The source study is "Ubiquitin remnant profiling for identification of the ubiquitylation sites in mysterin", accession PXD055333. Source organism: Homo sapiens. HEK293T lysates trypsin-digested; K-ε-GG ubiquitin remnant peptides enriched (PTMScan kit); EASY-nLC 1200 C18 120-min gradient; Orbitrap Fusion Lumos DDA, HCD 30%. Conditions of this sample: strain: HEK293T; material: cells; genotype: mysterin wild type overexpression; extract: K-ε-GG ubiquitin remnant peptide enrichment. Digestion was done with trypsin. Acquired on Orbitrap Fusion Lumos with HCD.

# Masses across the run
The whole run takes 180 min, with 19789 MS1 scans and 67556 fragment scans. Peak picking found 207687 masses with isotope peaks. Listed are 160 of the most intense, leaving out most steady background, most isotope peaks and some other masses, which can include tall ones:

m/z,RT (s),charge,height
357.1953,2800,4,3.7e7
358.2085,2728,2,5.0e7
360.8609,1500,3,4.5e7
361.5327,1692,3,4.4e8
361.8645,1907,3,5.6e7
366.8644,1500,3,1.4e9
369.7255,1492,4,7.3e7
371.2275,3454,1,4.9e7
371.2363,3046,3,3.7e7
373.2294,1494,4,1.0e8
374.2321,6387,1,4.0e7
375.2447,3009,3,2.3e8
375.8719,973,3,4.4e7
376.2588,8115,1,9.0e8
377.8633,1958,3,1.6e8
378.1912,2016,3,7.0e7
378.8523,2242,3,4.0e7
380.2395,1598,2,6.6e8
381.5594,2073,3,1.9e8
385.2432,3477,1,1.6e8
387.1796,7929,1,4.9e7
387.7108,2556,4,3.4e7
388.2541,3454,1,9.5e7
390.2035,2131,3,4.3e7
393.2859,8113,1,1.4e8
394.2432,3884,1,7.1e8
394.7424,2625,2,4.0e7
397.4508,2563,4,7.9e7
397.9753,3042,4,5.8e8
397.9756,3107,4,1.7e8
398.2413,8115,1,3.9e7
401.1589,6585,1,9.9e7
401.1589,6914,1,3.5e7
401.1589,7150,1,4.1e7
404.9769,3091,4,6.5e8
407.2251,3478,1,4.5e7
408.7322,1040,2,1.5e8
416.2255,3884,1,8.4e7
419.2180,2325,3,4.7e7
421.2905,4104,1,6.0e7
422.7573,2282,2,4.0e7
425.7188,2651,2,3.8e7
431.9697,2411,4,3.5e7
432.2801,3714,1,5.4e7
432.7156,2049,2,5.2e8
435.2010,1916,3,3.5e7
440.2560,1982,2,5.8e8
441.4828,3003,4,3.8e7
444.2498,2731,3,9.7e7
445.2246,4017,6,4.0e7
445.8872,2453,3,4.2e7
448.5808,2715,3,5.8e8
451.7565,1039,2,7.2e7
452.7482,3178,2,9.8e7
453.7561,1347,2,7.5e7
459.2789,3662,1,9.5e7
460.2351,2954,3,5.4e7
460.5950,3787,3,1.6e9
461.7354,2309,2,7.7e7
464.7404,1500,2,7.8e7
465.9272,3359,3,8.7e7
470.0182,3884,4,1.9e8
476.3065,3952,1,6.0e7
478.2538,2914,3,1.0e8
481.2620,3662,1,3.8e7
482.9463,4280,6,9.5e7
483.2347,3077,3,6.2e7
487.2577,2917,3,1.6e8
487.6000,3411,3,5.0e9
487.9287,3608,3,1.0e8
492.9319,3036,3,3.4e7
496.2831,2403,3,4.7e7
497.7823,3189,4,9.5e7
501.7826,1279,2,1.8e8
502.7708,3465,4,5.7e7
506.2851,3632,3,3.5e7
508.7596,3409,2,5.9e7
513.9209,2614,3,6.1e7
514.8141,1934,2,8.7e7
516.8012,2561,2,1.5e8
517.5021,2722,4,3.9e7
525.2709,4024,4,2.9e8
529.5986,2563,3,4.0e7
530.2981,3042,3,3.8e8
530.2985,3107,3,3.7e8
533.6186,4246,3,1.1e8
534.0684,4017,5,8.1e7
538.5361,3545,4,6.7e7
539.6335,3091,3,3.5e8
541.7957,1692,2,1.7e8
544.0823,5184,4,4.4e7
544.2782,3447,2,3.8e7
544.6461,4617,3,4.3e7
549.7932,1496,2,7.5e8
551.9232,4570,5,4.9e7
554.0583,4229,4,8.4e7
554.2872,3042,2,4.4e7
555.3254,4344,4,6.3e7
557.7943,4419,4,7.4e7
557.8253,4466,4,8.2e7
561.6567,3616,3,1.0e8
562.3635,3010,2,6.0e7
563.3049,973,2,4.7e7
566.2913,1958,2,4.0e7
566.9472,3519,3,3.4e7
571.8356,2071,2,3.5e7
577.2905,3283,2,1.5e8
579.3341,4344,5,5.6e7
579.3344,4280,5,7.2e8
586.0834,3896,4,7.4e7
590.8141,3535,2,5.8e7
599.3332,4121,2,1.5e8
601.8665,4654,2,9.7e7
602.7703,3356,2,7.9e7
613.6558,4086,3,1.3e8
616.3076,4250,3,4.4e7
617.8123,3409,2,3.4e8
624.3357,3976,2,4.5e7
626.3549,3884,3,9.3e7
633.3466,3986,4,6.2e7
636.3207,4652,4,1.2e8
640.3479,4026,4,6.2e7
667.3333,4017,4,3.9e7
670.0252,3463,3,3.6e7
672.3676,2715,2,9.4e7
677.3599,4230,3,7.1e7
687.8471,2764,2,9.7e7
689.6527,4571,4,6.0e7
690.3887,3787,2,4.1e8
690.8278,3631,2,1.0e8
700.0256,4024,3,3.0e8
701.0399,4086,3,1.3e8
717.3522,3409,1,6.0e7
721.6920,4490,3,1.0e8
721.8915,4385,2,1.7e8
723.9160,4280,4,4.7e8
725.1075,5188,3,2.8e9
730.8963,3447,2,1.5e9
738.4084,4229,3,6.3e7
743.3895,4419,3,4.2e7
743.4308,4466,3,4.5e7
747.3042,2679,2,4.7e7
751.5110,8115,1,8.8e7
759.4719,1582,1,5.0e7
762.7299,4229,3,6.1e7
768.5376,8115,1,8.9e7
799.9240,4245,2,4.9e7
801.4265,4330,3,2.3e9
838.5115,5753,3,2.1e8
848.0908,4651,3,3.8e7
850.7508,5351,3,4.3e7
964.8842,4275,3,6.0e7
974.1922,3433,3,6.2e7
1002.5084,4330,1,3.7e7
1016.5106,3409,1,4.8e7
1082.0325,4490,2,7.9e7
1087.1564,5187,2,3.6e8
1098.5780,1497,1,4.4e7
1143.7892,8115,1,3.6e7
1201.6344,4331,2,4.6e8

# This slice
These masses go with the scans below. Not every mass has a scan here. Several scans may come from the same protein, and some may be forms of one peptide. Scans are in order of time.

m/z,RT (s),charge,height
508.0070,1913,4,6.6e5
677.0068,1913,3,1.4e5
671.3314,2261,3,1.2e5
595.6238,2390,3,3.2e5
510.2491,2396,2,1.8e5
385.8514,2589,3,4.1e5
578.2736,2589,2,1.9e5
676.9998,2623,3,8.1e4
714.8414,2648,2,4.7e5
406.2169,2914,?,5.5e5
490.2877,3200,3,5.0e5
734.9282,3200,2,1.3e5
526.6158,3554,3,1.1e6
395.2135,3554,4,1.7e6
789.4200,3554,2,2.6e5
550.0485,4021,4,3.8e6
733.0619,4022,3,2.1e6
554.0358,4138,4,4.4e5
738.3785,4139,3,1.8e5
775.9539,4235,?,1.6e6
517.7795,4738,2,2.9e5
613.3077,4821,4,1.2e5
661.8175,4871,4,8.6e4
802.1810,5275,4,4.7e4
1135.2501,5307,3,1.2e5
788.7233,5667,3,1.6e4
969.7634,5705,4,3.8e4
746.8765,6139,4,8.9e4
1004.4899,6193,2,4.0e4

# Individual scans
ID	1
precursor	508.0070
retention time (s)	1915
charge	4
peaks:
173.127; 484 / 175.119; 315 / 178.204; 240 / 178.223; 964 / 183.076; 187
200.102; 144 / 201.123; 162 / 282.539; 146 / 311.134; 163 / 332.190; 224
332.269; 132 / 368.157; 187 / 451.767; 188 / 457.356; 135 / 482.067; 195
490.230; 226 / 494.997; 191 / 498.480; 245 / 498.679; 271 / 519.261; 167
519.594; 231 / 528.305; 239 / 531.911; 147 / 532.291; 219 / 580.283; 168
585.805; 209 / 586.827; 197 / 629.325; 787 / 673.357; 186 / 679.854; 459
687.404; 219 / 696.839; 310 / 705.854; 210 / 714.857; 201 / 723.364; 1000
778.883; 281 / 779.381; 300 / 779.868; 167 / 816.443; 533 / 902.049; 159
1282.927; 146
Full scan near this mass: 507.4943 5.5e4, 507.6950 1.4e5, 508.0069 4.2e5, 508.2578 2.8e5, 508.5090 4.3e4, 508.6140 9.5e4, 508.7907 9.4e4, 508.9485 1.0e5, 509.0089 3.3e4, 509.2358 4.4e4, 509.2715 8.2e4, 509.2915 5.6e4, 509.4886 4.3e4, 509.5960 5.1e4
Matched peaks: 723.364 (y12²⁺), 629.325 (y10²⁺), 679.854 (y11²⁺), 779.381 (y13-NH3²⁺ M+1), 778.883 (y13-NH3²⁺), 528.305 (y5), 332.190 (y3), 585.805 (y9²⁺), 714.857 (y12-NH3²⁺), 183.076 (b2-NH3), 368.157 (b4-NH3), 311.134 (b3-NH3), 200.102 (b2)
Rank 1: QAQGAQSTSDEK(gg)RPVGQK
Match confidence: 90%
Protein: Phosphatidylinositol 4-phosphate 5-kinase type-1 gamma (PIP5K1C, O60331)

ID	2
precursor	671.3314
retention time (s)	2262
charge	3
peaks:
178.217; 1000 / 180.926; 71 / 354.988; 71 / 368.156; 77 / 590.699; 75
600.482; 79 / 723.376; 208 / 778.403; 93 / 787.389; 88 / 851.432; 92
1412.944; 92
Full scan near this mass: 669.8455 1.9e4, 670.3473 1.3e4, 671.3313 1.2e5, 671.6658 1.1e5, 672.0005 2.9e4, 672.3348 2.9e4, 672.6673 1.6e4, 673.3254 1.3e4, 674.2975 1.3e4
Matched peaks: 723.376 (y12²⁺), 778.403 (y13-H2O²⁺), 851.432 (y15²⁺), 787.389 (y13²⁺), 368.156 (b4)
Rank 1: (pyro)-QAQGAQSTSDEK(gg)RPVGQK
Match confidence: 55%
Close rivals: (pyro)-QAQGAQSTSDEKRPVGQK(gg) - 5%
These differ only in where the modification sits.
Protein: Phosphatidylinositol 4-phosphate 5-kinase type-1 gamma (PIP5K1C, O60331), if the peptide is right

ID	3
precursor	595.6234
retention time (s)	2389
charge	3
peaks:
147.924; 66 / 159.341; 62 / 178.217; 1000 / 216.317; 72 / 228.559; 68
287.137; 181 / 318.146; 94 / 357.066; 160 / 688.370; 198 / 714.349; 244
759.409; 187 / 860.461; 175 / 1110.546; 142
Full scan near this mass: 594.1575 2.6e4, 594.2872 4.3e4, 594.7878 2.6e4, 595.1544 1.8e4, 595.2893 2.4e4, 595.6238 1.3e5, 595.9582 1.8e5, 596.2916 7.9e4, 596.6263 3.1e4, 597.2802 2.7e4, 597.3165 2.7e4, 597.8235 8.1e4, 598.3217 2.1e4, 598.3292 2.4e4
Matched peaks: 714.349 (y12²⁺), 688.370 (y5), 759.409 (y6), 287.137 (b3), 860.461 (y7), 1110.546 (y9), 318.146 (internal PGY)
Rank 1: TGQAPGYSYTAANK(gg)NK
Match confidence: 85%
Protein: Cytochrome c (CYCS, P99999)

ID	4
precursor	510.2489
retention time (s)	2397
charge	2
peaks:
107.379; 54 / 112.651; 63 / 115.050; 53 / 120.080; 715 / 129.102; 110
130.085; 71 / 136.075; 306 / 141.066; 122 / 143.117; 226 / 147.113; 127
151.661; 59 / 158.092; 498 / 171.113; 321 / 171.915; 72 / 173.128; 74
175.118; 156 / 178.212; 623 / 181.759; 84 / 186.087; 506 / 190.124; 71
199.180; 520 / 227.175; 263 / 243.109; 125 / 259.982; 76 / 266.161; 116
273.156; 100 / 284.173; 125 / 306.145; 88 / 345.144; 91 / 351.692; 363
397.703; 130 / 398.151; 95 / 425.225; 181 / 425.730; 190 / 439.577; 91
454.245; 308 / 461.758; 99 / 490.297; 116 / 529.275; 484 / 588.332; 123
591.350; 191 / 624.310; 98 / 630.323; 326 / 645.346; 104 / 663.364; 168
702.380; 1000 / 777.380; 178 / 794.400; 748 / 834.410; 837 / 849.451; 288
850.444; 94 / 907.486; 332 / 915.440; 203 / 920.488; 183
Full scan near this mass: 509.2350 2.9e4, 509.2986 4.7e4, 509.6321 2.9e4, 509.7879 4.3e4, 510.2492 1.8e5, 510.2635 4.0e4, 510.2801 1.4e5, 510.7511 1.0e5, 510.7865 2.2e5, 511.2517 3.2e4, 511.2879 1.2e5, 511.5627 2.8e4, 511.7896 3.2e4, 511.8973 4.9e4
Matched peaks: 834.410 (y7), 120.080 (imm F), 186.087 (b2), 158.092 (a2), 529.275 (y4), 630.323 (y5), 777.380 (y6), 175.118 (y1), 243.109 (b3), 306.145 (internal GFT)
Rank 1: NAGFTPQER
Match confidence: 99%
Protein: DNA repair nuclease/redox regulator APEX1 (APEX1, P27695)

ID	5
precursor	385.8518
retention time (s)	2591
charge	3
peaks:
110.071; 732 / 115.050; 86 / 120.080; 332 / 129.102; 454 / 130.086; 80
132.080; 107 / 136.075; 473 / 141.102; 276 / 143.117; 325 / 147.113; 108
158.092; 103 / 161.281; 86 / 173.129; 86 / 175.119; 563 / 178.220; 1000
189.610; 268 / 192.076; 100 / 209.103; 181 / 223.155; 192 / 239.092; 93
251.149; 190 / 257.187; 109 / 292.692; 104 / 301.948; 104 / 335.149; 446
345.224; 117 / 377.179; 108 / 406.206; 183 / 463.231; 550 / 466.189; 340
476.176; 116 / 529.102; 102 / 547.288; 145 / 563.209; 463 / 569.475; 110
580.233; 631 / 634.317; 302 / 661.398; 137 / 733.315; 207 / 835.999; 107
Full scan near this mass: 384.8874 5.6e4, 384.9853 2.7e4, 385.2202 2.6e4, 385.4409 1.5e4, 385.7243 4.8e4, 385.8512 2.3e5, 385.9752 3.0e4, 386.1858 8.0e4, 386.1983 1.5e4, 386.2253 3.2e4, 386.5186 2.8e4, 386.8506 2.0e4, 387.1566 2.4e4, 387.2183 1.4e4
Matched peaks: 580.233 (y4), 175.119 (y1), 463.231 (b3), 136.075 (imm Y), 563.209 (y4-NH3), 335.149 (y2), 466.189 (y3), 733.315 (y6-NH3), 406.206 (b2), 158.092 (y1-NH3)
Rank 1: K(gg)YGLNMC(cam)R
Match confidence: 99%
Protein: Small ribosomal subunit protein uS14 (RPS29, P62273)

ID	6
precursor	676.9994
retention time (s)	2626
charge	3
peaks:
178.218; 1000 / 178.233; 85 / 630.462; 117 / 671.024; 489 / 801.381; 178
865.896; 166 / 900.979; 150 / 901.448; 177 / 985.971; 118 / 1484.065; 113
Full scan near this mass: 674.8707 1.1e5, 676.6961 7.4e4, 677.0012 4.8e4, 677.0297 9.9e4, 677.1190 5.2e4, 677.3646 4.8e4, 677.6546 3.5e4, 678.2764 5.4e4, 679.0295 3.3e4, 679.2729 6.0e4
Matched peaks: 801.381 (y13²⁺), 901.448 (y15²⁺)
Rank 1: GAVAEDGDELRTEPEAK(gg)K
Match confidence: 50%
Close rivals: GAVAEDGDELRTEPEAKK(gg) - 5%
These differ only in where the modification sits.
Protein: DNA repair nuclease/redox regulator APEX1 (APEX1, P27695), if the peptide is right

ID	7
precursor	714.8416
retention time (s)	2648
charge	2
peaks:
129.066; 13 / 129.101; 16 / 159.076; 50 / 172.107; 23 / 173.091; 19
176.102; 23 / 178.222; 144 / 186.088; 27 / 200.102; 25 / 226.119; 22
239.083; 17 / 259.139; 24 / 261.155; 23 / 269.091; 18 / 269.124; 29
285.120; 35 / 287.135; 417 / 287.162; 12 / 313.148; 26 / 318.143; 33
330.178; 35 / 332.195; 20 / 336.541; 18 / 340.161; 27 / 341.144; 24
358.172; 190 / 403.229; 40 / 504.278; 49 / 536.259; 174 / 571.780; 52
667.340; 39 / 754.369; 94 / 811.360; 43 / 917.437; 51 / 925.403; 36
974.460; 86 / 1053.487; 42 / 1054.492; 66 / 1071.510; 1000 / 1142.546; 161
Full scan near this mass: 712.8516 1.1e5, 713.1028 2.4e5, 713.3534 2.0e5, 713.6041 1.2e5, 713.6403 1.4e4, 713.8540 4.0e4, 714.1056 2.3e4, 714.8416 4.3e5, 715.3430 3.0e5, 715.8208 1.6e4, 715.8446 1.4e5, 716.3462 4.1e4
Compared with scan 3, this peptide measures about 356.18 Da lighter. The peaks in common include scan 3's b3. Shifted by that mass, divided by the ion's charge: that scan's y5 to 332.195 (y3 here), y6 to 403.229 (y4 here), y7 to 504.278 (y5 here), y9 to 754.369 (y7 here), y12²⁺ to 536.259 (y10²⁺ here).
Matched peaks: 1071.510 (y10), 287.135 (b3), 358.172 (b4), 536.259 (y10²⁺), 1142.546 (y11), 754.369 (y7), 974.460 (y9), 1054.492 (y10-NH3), 571.780 (y11²⁺), 917.437 (y8), 159.076 (b2), 504.278 (y5), 403.229 (y4), 667.340 (y6), 925.403 (b9), 330.178 (a4), 318.143 (internal PGY), 269.124 (b3-H2O), 186.088 (internal GQ), 340.161 (b4-H2O), 200.102 (internal QA), 341.144 (b4-NH3), 259.139 (a3), 261.155 (y2), 172.107 (internal QA-CO), 226.119 (internal APG), 332.195 (y3), 173.091 (internal TA), 129.101 (y1-H2O)
Rank 1: TGQAPGYSYTAANK
Match confidence: 99%
Protein: Cytochrome c (CYCS, P99999)

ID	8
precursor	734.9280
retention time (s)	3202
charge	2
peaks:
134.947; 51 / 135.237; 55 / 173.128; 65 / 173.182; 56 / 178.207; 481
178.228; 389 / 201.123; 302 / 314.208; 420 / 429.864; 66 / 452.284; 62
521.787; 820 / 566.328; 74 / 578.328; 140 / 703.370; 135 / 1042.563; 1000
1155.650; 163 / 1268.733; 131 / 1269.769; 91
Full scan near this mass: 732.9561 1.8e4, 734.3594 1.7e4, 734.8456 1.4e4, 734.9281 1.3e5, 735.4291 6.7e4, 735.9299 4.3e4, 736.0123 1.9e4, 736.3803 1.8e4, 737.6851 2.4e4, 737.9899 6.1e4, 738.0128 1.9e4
Matched peaks: 1042.563 (y9), 521.787 (y9²⁺), 314.208 (b3), 201.123 (b2), 1155.650 (y10), 578.328 (y10²⁺), 703.370 (y7), 1268.733 (y11), 173.128 (a2)
Rank 1: TVLLPK(gg)SGGVVER
Match confidence: 90%
Protein: Polyribonucleotide 5'-hydroxyl-kinase Clp1 (CLP1, Q92989)

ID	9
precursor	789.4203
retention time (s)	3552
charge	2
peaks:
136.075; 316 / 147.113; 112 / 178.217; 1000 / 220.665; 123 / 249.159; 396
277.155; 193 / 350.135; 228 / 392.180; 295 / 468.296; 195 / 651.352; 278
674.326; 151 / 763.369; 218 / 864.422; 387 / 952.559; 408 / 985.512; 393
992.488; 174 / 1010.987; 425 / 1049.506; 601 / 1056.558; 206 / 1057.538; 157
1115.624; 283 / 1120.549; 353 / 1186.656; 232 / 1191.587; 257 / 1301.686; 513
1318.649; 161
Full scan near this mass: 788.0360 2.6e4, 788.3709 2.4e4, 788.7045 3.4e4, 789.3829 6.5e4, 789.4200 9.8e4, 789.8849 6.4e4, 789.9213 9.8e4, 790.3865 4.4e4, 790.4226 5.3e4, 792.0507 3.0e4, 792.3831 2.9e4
Matched peaks: 1301.686 (y10), 952.559 (y7), 249.159 (a2), 136.075 (imm Y), 392.180 (b3), 1115.624 (y8), 651.352 (y10²⁺), 1186.656 (y9), 350.135 (internal YDA), 468.296 (y4), 277.155 (b2), 1318.649 (b10), 147.113 (y1)
Rank 1: LYDAYELK(gg)HALK
Match confidence: 99%
Protein: Annexin A5 (ANXA5, P08758)
Looks chimeric with: GLSEAAGQTAQM(ox)LER (2+), giving 864.422 (y7), 992.488 (y8), 1049.506 (y9), 1120.549 (y10), 1191.587 (y11)

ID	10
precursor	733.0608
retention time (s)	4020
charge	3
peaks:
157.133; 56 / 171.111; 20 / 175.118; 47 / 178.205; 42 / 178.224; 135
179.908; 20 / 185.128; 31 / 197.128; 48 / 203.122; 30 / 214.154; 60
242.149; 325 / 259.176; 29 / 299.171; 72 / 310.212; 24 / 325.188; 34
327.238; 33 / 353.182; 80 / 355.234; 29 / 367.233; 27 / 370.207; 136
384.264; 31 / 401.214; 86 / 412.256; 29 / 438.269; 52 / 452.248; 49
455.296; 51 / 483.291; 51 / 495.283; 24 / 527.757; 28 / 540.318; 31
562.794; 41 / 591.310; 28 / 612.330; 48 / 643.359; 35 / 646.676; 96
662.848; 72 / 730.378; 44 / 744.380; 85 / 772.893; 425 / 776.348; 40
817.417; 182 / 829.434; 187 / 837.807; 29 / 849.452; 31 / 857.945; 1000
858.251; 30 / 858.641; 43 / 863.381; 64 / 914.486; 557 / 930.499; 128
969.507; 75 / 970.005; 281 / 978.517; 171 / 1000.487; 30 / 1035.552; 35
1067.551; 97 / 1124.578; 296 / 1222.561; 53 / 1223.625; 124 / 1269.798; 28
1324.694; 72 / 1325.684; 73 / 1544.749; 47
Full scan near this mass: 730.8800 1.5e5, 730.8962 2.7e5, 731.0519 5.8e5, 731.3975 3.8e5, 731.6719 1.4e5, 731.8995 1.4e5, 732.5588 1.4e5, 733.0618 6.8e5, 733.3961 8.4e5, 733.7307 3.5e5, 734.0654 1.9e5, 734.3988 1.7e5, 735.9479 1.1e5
Matched peaks: 857.945 (y15²⁺), 914.486 (y16²⁺), 772.893 (y13²⁺), 242.149 (b3), 1124.578 (y9), 970.005 (y17-NH3²⁺), 829.434 (y14²⁺), 817.417 (y6), 978.517 (y17²⁺), 370.207 (b4), 930.499 (y7), 1067.551 (y8), 401.214 (y3), 744.380 (y12²⁺), 353.182 (b4-NH3), 969.507 (y17-H2O²⁺), 1324.694 (y11), 662.848 (y11²⁺), 299.171 (internal QLG), 214.154 (a3), 157.133 (internal AI-CO), 483.291 (b5), 455.296 (a5), 612.330 (y10²⁺), 175.118 (y1), 730.378 (y5), 562.794 (y9²⁺), 643.359 (y4), 540.318 (b6), 185.128 (internal AI), 412.256 (internal IQLG), 355.234 (internal IQL), 171.111 (internal LG)
Rank 1: GAIQLGIGYTVGHLSSK(gg)PER
Match confidence: 99%
Protein: Phosphatidylinositol 4-phosphate 5-kinase type-1 gamma (PIP5K1C, O60331)

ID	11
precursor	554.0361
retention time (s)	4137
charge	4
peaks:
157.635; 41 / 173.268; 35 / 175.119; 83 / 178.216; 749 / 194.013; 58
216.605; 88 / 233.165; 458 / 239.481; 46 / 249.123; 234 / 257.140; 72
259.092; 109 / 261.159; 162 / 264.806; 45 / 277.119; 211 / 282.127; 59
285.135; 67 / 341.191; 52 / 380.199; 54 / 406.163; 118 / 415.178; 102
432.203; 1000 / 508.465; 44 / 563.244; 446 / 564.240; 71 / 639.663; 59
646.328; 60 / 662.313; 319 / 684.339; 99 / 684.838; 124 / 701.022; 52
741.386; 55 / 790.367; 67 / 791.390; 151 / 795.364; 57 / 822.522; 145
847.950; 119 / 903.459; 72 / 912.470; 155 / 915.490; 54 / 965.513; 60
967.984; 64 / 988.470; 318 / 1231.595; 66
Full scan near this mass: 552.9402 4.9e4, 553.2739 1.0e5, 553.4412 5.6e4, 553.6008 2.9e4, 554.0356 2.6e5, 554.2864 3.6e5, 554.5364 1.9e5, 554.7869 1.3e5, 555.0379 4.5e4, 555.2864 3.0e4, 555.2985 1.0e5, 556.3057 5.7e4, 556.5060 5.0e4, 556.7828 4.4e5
Matched peaks: 432.203 (y3), 233.165 (a2), 563.244 (y4), 662.313 (y5), 988.470 (y8), 249.123 (internal FE-CO), 277.119 (internal FE), 261.159 (b2), 912.470 (y14²⁺), 684.838 (y10²⁺ M+1), 847.950 (y13²⁺), 406.163 (internal FEE), 259.092 (internal EE), 415.178 (y3-NH3), 684.339 (y10²⁺), 216.605 (y3²⁺), 175.119 (y1), 903.459 (y14-H2O²⁺), 790.367 (y6), 967.984 (y15-H2O²⁺), 965.513 (b8-H2O), 282.127 (y4²⁺)
Rank 1: IFEELTLHK(gg)PTQVMPC(cam)R
Match confidence: 99%
Protein: Kelch-like ECH-associated protein 1 (KEAP1, Q14145)

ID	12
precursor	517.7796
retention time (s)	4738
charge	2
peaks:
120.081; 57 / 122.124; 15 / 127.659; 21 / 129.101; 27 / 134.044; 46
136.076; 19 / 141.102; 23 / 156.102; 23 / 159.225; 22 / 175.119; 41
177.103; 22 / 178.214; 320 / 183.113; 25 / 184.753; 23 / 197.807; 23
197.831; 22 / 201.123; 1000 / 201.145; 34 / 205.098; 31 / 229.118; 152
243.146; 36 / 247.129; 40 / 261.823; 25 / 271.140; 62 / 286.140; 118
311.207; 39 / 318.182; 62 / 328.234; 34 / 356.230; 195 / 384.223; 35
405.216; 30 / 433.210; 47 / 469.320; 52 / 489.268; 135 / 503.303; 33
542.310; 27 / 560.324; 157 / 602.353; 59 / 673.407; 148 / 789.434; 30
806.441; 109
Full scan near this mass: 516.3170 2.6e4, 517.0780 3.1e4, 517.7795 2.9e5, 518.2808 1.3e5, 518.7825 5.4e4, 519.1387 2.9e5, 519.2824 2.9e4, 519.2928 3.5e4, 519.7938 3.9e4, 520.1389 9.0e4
Matched peaks: 201.123 (a2), 356.230 (internal IK(gg)), 560.324 (internal GFIK(gg)), 229.118 (b2), 489.268 (y3), 286.140 (b3), 806.441 (y6), 318.182 (internal IGF), 602.353 (y4), 120.081 (imm F), 433.210 (b4), 134.044 (y1), 247.129 (y2), 328.234 (internal IK(gg)-CO), 205.098 (internal GF), 405.216 (a4), 177.103 (internal GF-CO)
Rank 1: DIGFIK(gg)LD
Match confidence: 99%
Protein: Small ribosomal subunit protein uS14 (RPS29, P62273)

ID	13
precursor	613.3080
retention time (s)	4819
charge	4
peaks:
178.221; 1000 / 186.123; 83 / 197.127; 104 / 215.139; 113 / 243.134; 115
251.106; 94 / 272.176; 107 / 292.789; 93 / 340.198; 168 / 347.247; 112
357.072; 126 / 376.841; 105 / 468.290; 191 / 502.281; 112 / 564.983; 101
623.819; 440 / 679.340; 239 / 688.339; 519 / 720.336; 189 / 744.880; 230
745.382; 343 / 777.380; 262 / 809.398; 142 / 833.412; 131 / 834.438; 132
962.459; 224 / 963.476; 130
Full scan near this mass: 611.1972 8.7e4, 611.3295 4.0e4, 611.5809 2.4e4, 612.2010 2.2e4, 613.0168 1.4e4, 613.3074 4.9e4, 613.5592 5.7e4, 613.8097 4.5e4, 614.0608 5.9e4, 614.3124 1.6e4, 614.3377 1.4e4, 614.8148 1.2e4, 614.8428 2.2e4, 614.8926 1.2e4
Matched peaks: 688.339 (y12²⁺), 623.819 (y11²⁺), 745.382 (y13²⁺ M+1), 777.380 (y6), 679.340 (y12-H2O²⁺), 744.880 (y13²⁺), 962.459 (b7), 720.336 (b5), 809.398 (y14²⁺), 833.412 (b6), 243.134 (internal IE), 215.139 (internal IE-CO), 502.281 (y8²⁺), 272.176 (a2)
Rank 1: WLYEQIEIEGGEIIHNK(gg)HAG
Match confidence: 90%
Protein: ARL14 effector protein (ARL14EP, Q8N8R7)

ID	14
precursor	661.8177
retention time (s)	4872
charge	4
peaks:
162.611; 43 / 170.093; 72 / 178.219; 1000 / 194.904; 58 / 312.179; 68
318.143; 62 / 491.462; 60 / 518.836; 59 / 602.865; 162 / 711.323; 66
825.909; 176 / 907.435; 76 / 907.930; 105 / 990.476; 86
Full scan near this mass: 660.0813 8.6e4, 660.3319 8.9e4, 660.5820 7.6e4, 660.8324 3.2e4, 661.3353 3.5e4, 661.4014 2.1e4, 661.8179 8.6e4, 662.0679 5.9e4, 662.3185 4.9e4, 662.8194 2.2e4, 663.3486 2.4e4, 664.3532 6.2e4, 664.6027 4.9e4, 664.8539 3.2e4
Matched peaks: 825.909 (y13²⁺), 907.930 (y14²⁺ M+1), 990.476 (y7), 907.435 (y14²⁺), 312.179 (y2)
Rank 1: NMLTEELYGNTFQLYK(gg)SADHR
Match confidence: 60%
Protein: Pumilio homolog 3 (PUM3, Q15397), if the peptide is right

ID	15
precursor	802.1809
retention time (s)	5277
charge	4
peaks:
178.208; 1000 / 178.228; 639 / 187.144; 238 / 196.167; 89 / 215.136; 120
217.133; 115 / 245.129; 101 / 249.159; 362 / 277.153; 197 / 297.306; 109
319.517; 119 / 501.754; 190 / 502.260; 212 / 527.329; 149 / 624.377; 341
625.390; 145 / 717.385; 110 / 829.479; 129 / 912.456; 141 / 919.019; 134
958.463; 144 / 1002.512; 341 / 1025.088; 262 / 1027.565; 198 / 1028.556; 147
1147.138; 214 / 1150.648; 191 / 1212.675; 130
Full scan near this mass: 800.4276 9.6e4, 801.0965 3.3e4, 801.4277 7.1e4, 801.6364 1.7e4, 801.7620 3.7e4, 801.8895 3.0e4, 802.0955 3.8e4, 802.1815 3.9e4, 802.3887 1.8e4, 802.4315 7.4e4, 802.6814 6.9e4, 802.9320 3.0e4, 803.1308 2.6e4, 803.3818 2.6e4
Matched peaks: 249.159 (a2), 624.377 (y6), 1027.565 (y9), 277.153 (b2), 1150.648 (b10), 527.329 (y5)
Rank 1: YLILPVHSNIPMMDQK(gg)AIFQQPPVGVR
Match confidence: 60%
Protein: ATP-dependent RNA helicase DHX30 (DHX30, Q7L2E3), if the peptide is right

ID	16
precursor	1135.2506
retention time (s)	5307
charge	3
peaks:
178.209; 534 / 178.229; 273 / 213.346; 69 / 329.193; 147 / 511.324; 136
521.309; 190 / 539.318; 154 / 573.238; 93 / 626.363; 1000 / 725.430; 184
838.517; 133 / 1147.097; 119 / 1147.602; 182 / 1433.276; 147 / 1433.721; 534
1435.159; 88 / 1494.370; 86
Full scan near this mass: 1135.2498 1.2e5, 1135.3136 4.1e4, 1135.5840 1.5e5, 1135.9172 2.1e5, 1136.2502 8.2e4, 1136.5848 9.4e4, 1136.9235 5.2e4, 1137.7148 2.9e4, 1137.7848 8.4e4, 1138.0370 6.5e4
Matched peaks: 626.363 (y6), 521.309 (b6-H2O), 725.430 (y7), 1147.602 (y20²⁺ M+1), 539.318 (b6), 329.193 (y3), 511.324 (a6), 838.517 (y8), 1147.097 (y20²⁺)
Rank 1: VGAPTIPDSC(cam)LPLGMSQEDNQLK(gg)LVPVTPGR
Match confidence: 60%
Protein: Polyribonucleotide 5'-hydroxyl-kinase Clp1 (CLP1, Q92989), if the peptide is right

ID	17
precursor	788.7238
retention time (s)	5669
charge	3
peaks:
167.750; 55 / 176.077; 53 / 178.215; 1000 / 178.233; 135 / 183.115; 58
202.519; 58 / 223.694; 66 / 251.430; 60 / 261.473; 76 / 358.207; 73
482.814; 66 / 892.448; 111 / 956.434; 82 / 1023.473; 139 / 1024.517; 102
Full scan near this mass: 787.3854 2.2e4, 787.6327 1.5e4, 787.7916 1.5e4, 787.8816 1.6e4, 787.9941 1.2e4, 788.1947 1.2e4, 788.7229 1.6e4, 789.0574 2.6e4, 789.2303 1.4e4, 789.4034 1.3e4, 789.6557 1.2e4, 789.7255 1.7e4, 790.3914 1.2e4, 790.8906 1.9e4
Matched peaks: 1023.473 (y8), 892.448 (y7), 358.207 (y3)
Rank 1: NK(gg)GIIWGEDTLMEYLENPK
Match confidence: 60%
Protein: Cytochrome c (CYCS, P99999), if the peptide is right

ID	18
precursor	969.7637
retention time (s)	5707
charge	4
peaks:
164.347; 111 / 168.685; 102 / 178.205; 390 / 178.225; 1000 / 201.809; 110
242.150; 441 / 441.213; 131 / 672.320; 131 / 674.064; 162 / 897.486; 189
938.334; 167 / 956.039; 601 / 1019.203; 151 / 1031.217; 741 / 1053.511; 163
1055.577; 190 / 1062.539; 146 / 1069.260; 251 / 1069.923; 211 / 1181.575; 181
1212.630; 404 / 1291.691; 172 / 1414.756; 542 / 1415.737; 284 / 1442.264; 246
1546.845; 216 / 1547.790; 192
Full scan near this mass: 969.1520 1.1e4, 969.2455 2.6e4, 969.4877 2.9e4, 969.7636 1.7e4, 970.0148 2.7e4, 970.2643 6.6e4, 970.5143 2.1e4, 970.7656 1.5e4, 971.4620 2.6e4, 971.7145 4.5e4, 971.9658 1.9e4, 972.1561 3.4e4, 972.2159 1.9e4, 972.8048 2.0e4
Matched peaks: 1031.217 (y28³⁺), 956.039 (y17²⁺), 1414.756 (y12), 242.150 (b2), 1055.577 (y9), 672.320 (b6)
Rank 1: LQSDDILPLGK(gg)DSGPLSDPITGKPYVPLLEAEEVR
Match confidence: 55%
Protein: ATP-dependent RNA helicase DHX30 (DHX30, Q7L2E3), if the peptide is right

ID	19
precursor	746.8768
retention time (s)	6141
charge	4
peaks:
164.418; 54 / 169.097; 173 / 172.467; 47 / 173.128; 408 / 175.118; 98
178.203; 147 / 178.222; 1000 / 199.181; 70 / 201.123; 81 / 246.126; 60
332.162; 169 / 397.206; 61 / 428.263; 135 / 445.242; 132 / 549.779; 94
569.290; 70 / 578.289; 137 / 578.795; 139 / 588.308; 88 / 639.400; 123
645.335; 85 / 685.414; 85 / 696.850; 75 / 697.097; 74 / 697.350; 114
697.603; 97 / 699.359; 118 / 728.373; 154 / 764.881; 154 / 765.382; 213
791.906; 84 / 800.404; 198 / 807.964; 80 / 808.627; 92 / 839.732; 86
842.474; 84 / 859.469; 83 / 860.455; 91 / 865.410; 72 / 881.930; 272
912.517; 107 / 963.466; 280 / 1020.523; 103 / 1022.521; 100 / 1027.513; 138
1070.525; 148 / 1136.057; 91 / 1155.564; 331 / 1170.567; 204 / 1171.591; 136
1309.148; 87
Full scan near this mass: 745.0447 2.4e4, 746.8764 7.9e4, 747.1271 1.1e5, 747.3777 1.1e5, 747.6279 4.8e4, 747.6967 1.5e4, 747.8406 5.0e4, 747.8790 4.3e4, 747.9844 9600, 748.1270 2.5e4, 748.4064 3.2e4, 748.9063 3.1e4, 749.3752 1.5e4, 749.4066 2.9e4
Matched peaks: 173.128 (a2), 1155.564 (y11), 963.466 (y16²⁺), 881.930 (y15²⁺), 765.382 (y13²⁺ M+1), 1170.567 (y20²⁺), 800.404 (y14²⁺), 332.162 (internal PAY), 764.881 (y13²⁺), 1070.525 (y18²⁺), 578.795 (y11²⁺ M+1), 1027.513 (y9), 578.289 (y11²⁺), 445.242 (internal IPAY), 639.400 (y5), 699.359 (y12²⁺), 697.350 (y24⁴⁺ M+2), 175.118 (y1), 697.603 (y24⁴⁺ M+3), 549.779 (y10²⁺), 201.123 (b2), 696.850 (y24⁴⁺), 697.097 (y24⁴⁺ M+1), 569.290 (y11-H2O²⁺)
Rank 1: SIPAYLAETLYYAMK(gg)GAGTDDHTLIR
Match confidence: 99%
Protein: Annexin A5 (ANXA5, P08758)

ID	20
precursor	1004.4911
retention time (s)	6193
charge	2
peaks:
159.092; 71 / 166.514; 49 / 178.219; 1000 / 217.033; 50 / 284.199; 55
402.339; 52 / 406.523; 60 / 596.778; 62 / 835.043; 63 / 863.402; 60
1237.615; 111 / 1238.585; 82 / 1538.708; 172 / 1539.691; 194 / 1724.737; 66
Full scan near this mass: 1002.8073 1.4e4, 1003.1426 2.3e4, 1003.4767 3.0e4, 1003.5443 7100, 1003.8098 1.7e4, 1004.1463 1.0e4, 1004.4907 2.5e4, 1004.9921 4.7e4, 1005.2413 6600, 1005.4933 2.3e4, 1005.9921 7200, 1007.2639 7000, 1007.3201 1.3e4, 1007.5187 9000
Matched peaks: 1538.708 (y13), 1237.615 (y10), 159.092 (imm W), 284.199 (b3)
Rank 1: GIIWGEDTLMEYLENPK
Match confidence: 60%
Protein: Cytochrome c (CYCS, P99999), if the peptide is right

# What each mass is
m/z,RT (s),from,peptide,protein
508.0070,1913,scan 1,QAQGAQSTSDEK(gg)RPVGQK,PIP5K1C
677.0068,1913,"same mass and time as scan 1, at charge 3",QAQGAQSTSDEK(gg)RPVGQK,PIP5K1C
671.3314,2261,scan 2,(pyro)-QAQGAQSTSDEK(gg)RPVGQK (uncertain),"PIP5K1C, if the peptide is right"
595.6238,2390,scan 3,TGQAPGYSYTAANK(gg)NK,CYCS
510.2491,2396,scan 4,NAGFTPQER,APEX1
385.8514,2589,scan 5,K(gg)YGLNMC(cam)R,RPS29
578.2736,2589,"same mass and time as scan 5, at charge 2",K(gg)YGLNMC(cam)R,RPS29
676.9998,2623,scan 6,GAVAEDGDELRTEPEAK(gg)K (only a guess),"APEX1, if the peptide is right"
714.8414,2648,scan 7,TGQAPGYSYTAANK,CYCS
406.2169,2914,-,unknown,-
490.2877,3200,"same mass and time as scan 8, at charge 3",TVLLPK(gg)SGGVVER,CLP1
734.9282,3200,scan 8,TVLLPK(gg)SGGVVER,CLP1
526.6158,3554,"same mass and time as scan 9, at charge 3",LYDAYELK(gg)HALK,ANXA5
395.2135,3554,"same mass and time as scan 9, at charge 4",LYDAYELK(gg)HALK,ANXA5
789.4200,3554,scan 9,LYDAYELK(gg)HALK,ANXA5
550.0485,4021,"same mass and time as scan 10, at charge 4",GAIQLGIGYTVGHLSSK(gg)PER,PIP5K1C
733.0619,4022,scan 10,GAIQLGIGYTVGHLSSK(gg)PER,PIP5K1C
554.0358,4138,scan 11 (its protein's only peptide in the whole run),IFEELTLHK(gg)PTQVMPC(cam)R,KEAP1 (rests on one peptide)
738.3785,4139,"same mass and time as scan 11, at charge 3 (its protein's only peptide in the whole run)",IFEELTLHK(gg)PTQVMPC(cam)R,KEAP1 (rests on one peptide)
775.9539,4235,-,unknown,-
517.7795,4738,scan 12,DIGFIK(gg)LD,RPS29
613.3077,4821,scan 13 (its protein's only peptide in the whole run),WLYEQIEIEGGEIIHNK(gg)HAG,ARL14EP (rests on one peptide)
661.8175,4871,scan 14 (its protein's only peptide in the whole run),NMLTEELYGNTFQLYK(gg)SADHR (uncertain),"PUM3, if the peptide is right (rests on one peptide)"
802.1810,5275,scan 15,YLILPVHSNIPMMDQK(gg)AIFQQPPVGVR (uncertain),"DHX30, if the peptide is right"
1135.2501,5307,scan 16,VGAPTIPDSC(cam)LPLGMSQEDNQLK(gg)LVPVTPGR (uncertain),"CLP1, if the peptide is right"
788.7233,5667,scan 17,NK(gg)GIIWGEDTLMEYLENPK (uncertain),"CYCS, if the peptide is right"
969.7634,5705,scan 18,LQSDDILPLGK(gg)DSGPLSDPITGKPYVPLLEAEEVR (uncertain),"DHX30, if the peptide is right"
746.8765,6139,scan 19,SIPAYLAETLYYAMK(gg)GAGTDDHTLIR,ANXA5
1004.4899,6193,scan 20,GIIWGEDTLMEYLENPK (uncertain),"CYCS, if the peptide is right"

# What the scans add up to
- Scans 1 and 10: 2 peptides of Phosphatidylinositol 4-phosphate 5-kinase type-1 gamma (PIP5K1C, O60331). These scans cover residues 81-100 and 334-351 of its 668 residues. Scan 2 may belong here too.
- Scans 3 and 7: 2 peptides of Cytochrome c (CYCS, P99999). These scans cover residues 41-56 of its 105 residues. Scans 17 and 20 may belong here too.
- Scans 5 and 12: 2 peptides of Small ribosomal subunit protein uS14 (RPS29, P62273). These scans cover residues 33-40 and 49-56 of its 56 residues.
- Scans 9 and 19: 2 peptides of Annexin A5 (ANXA5, P08758). These scans cover residues 90-101 and 246-271 of its 320 residues.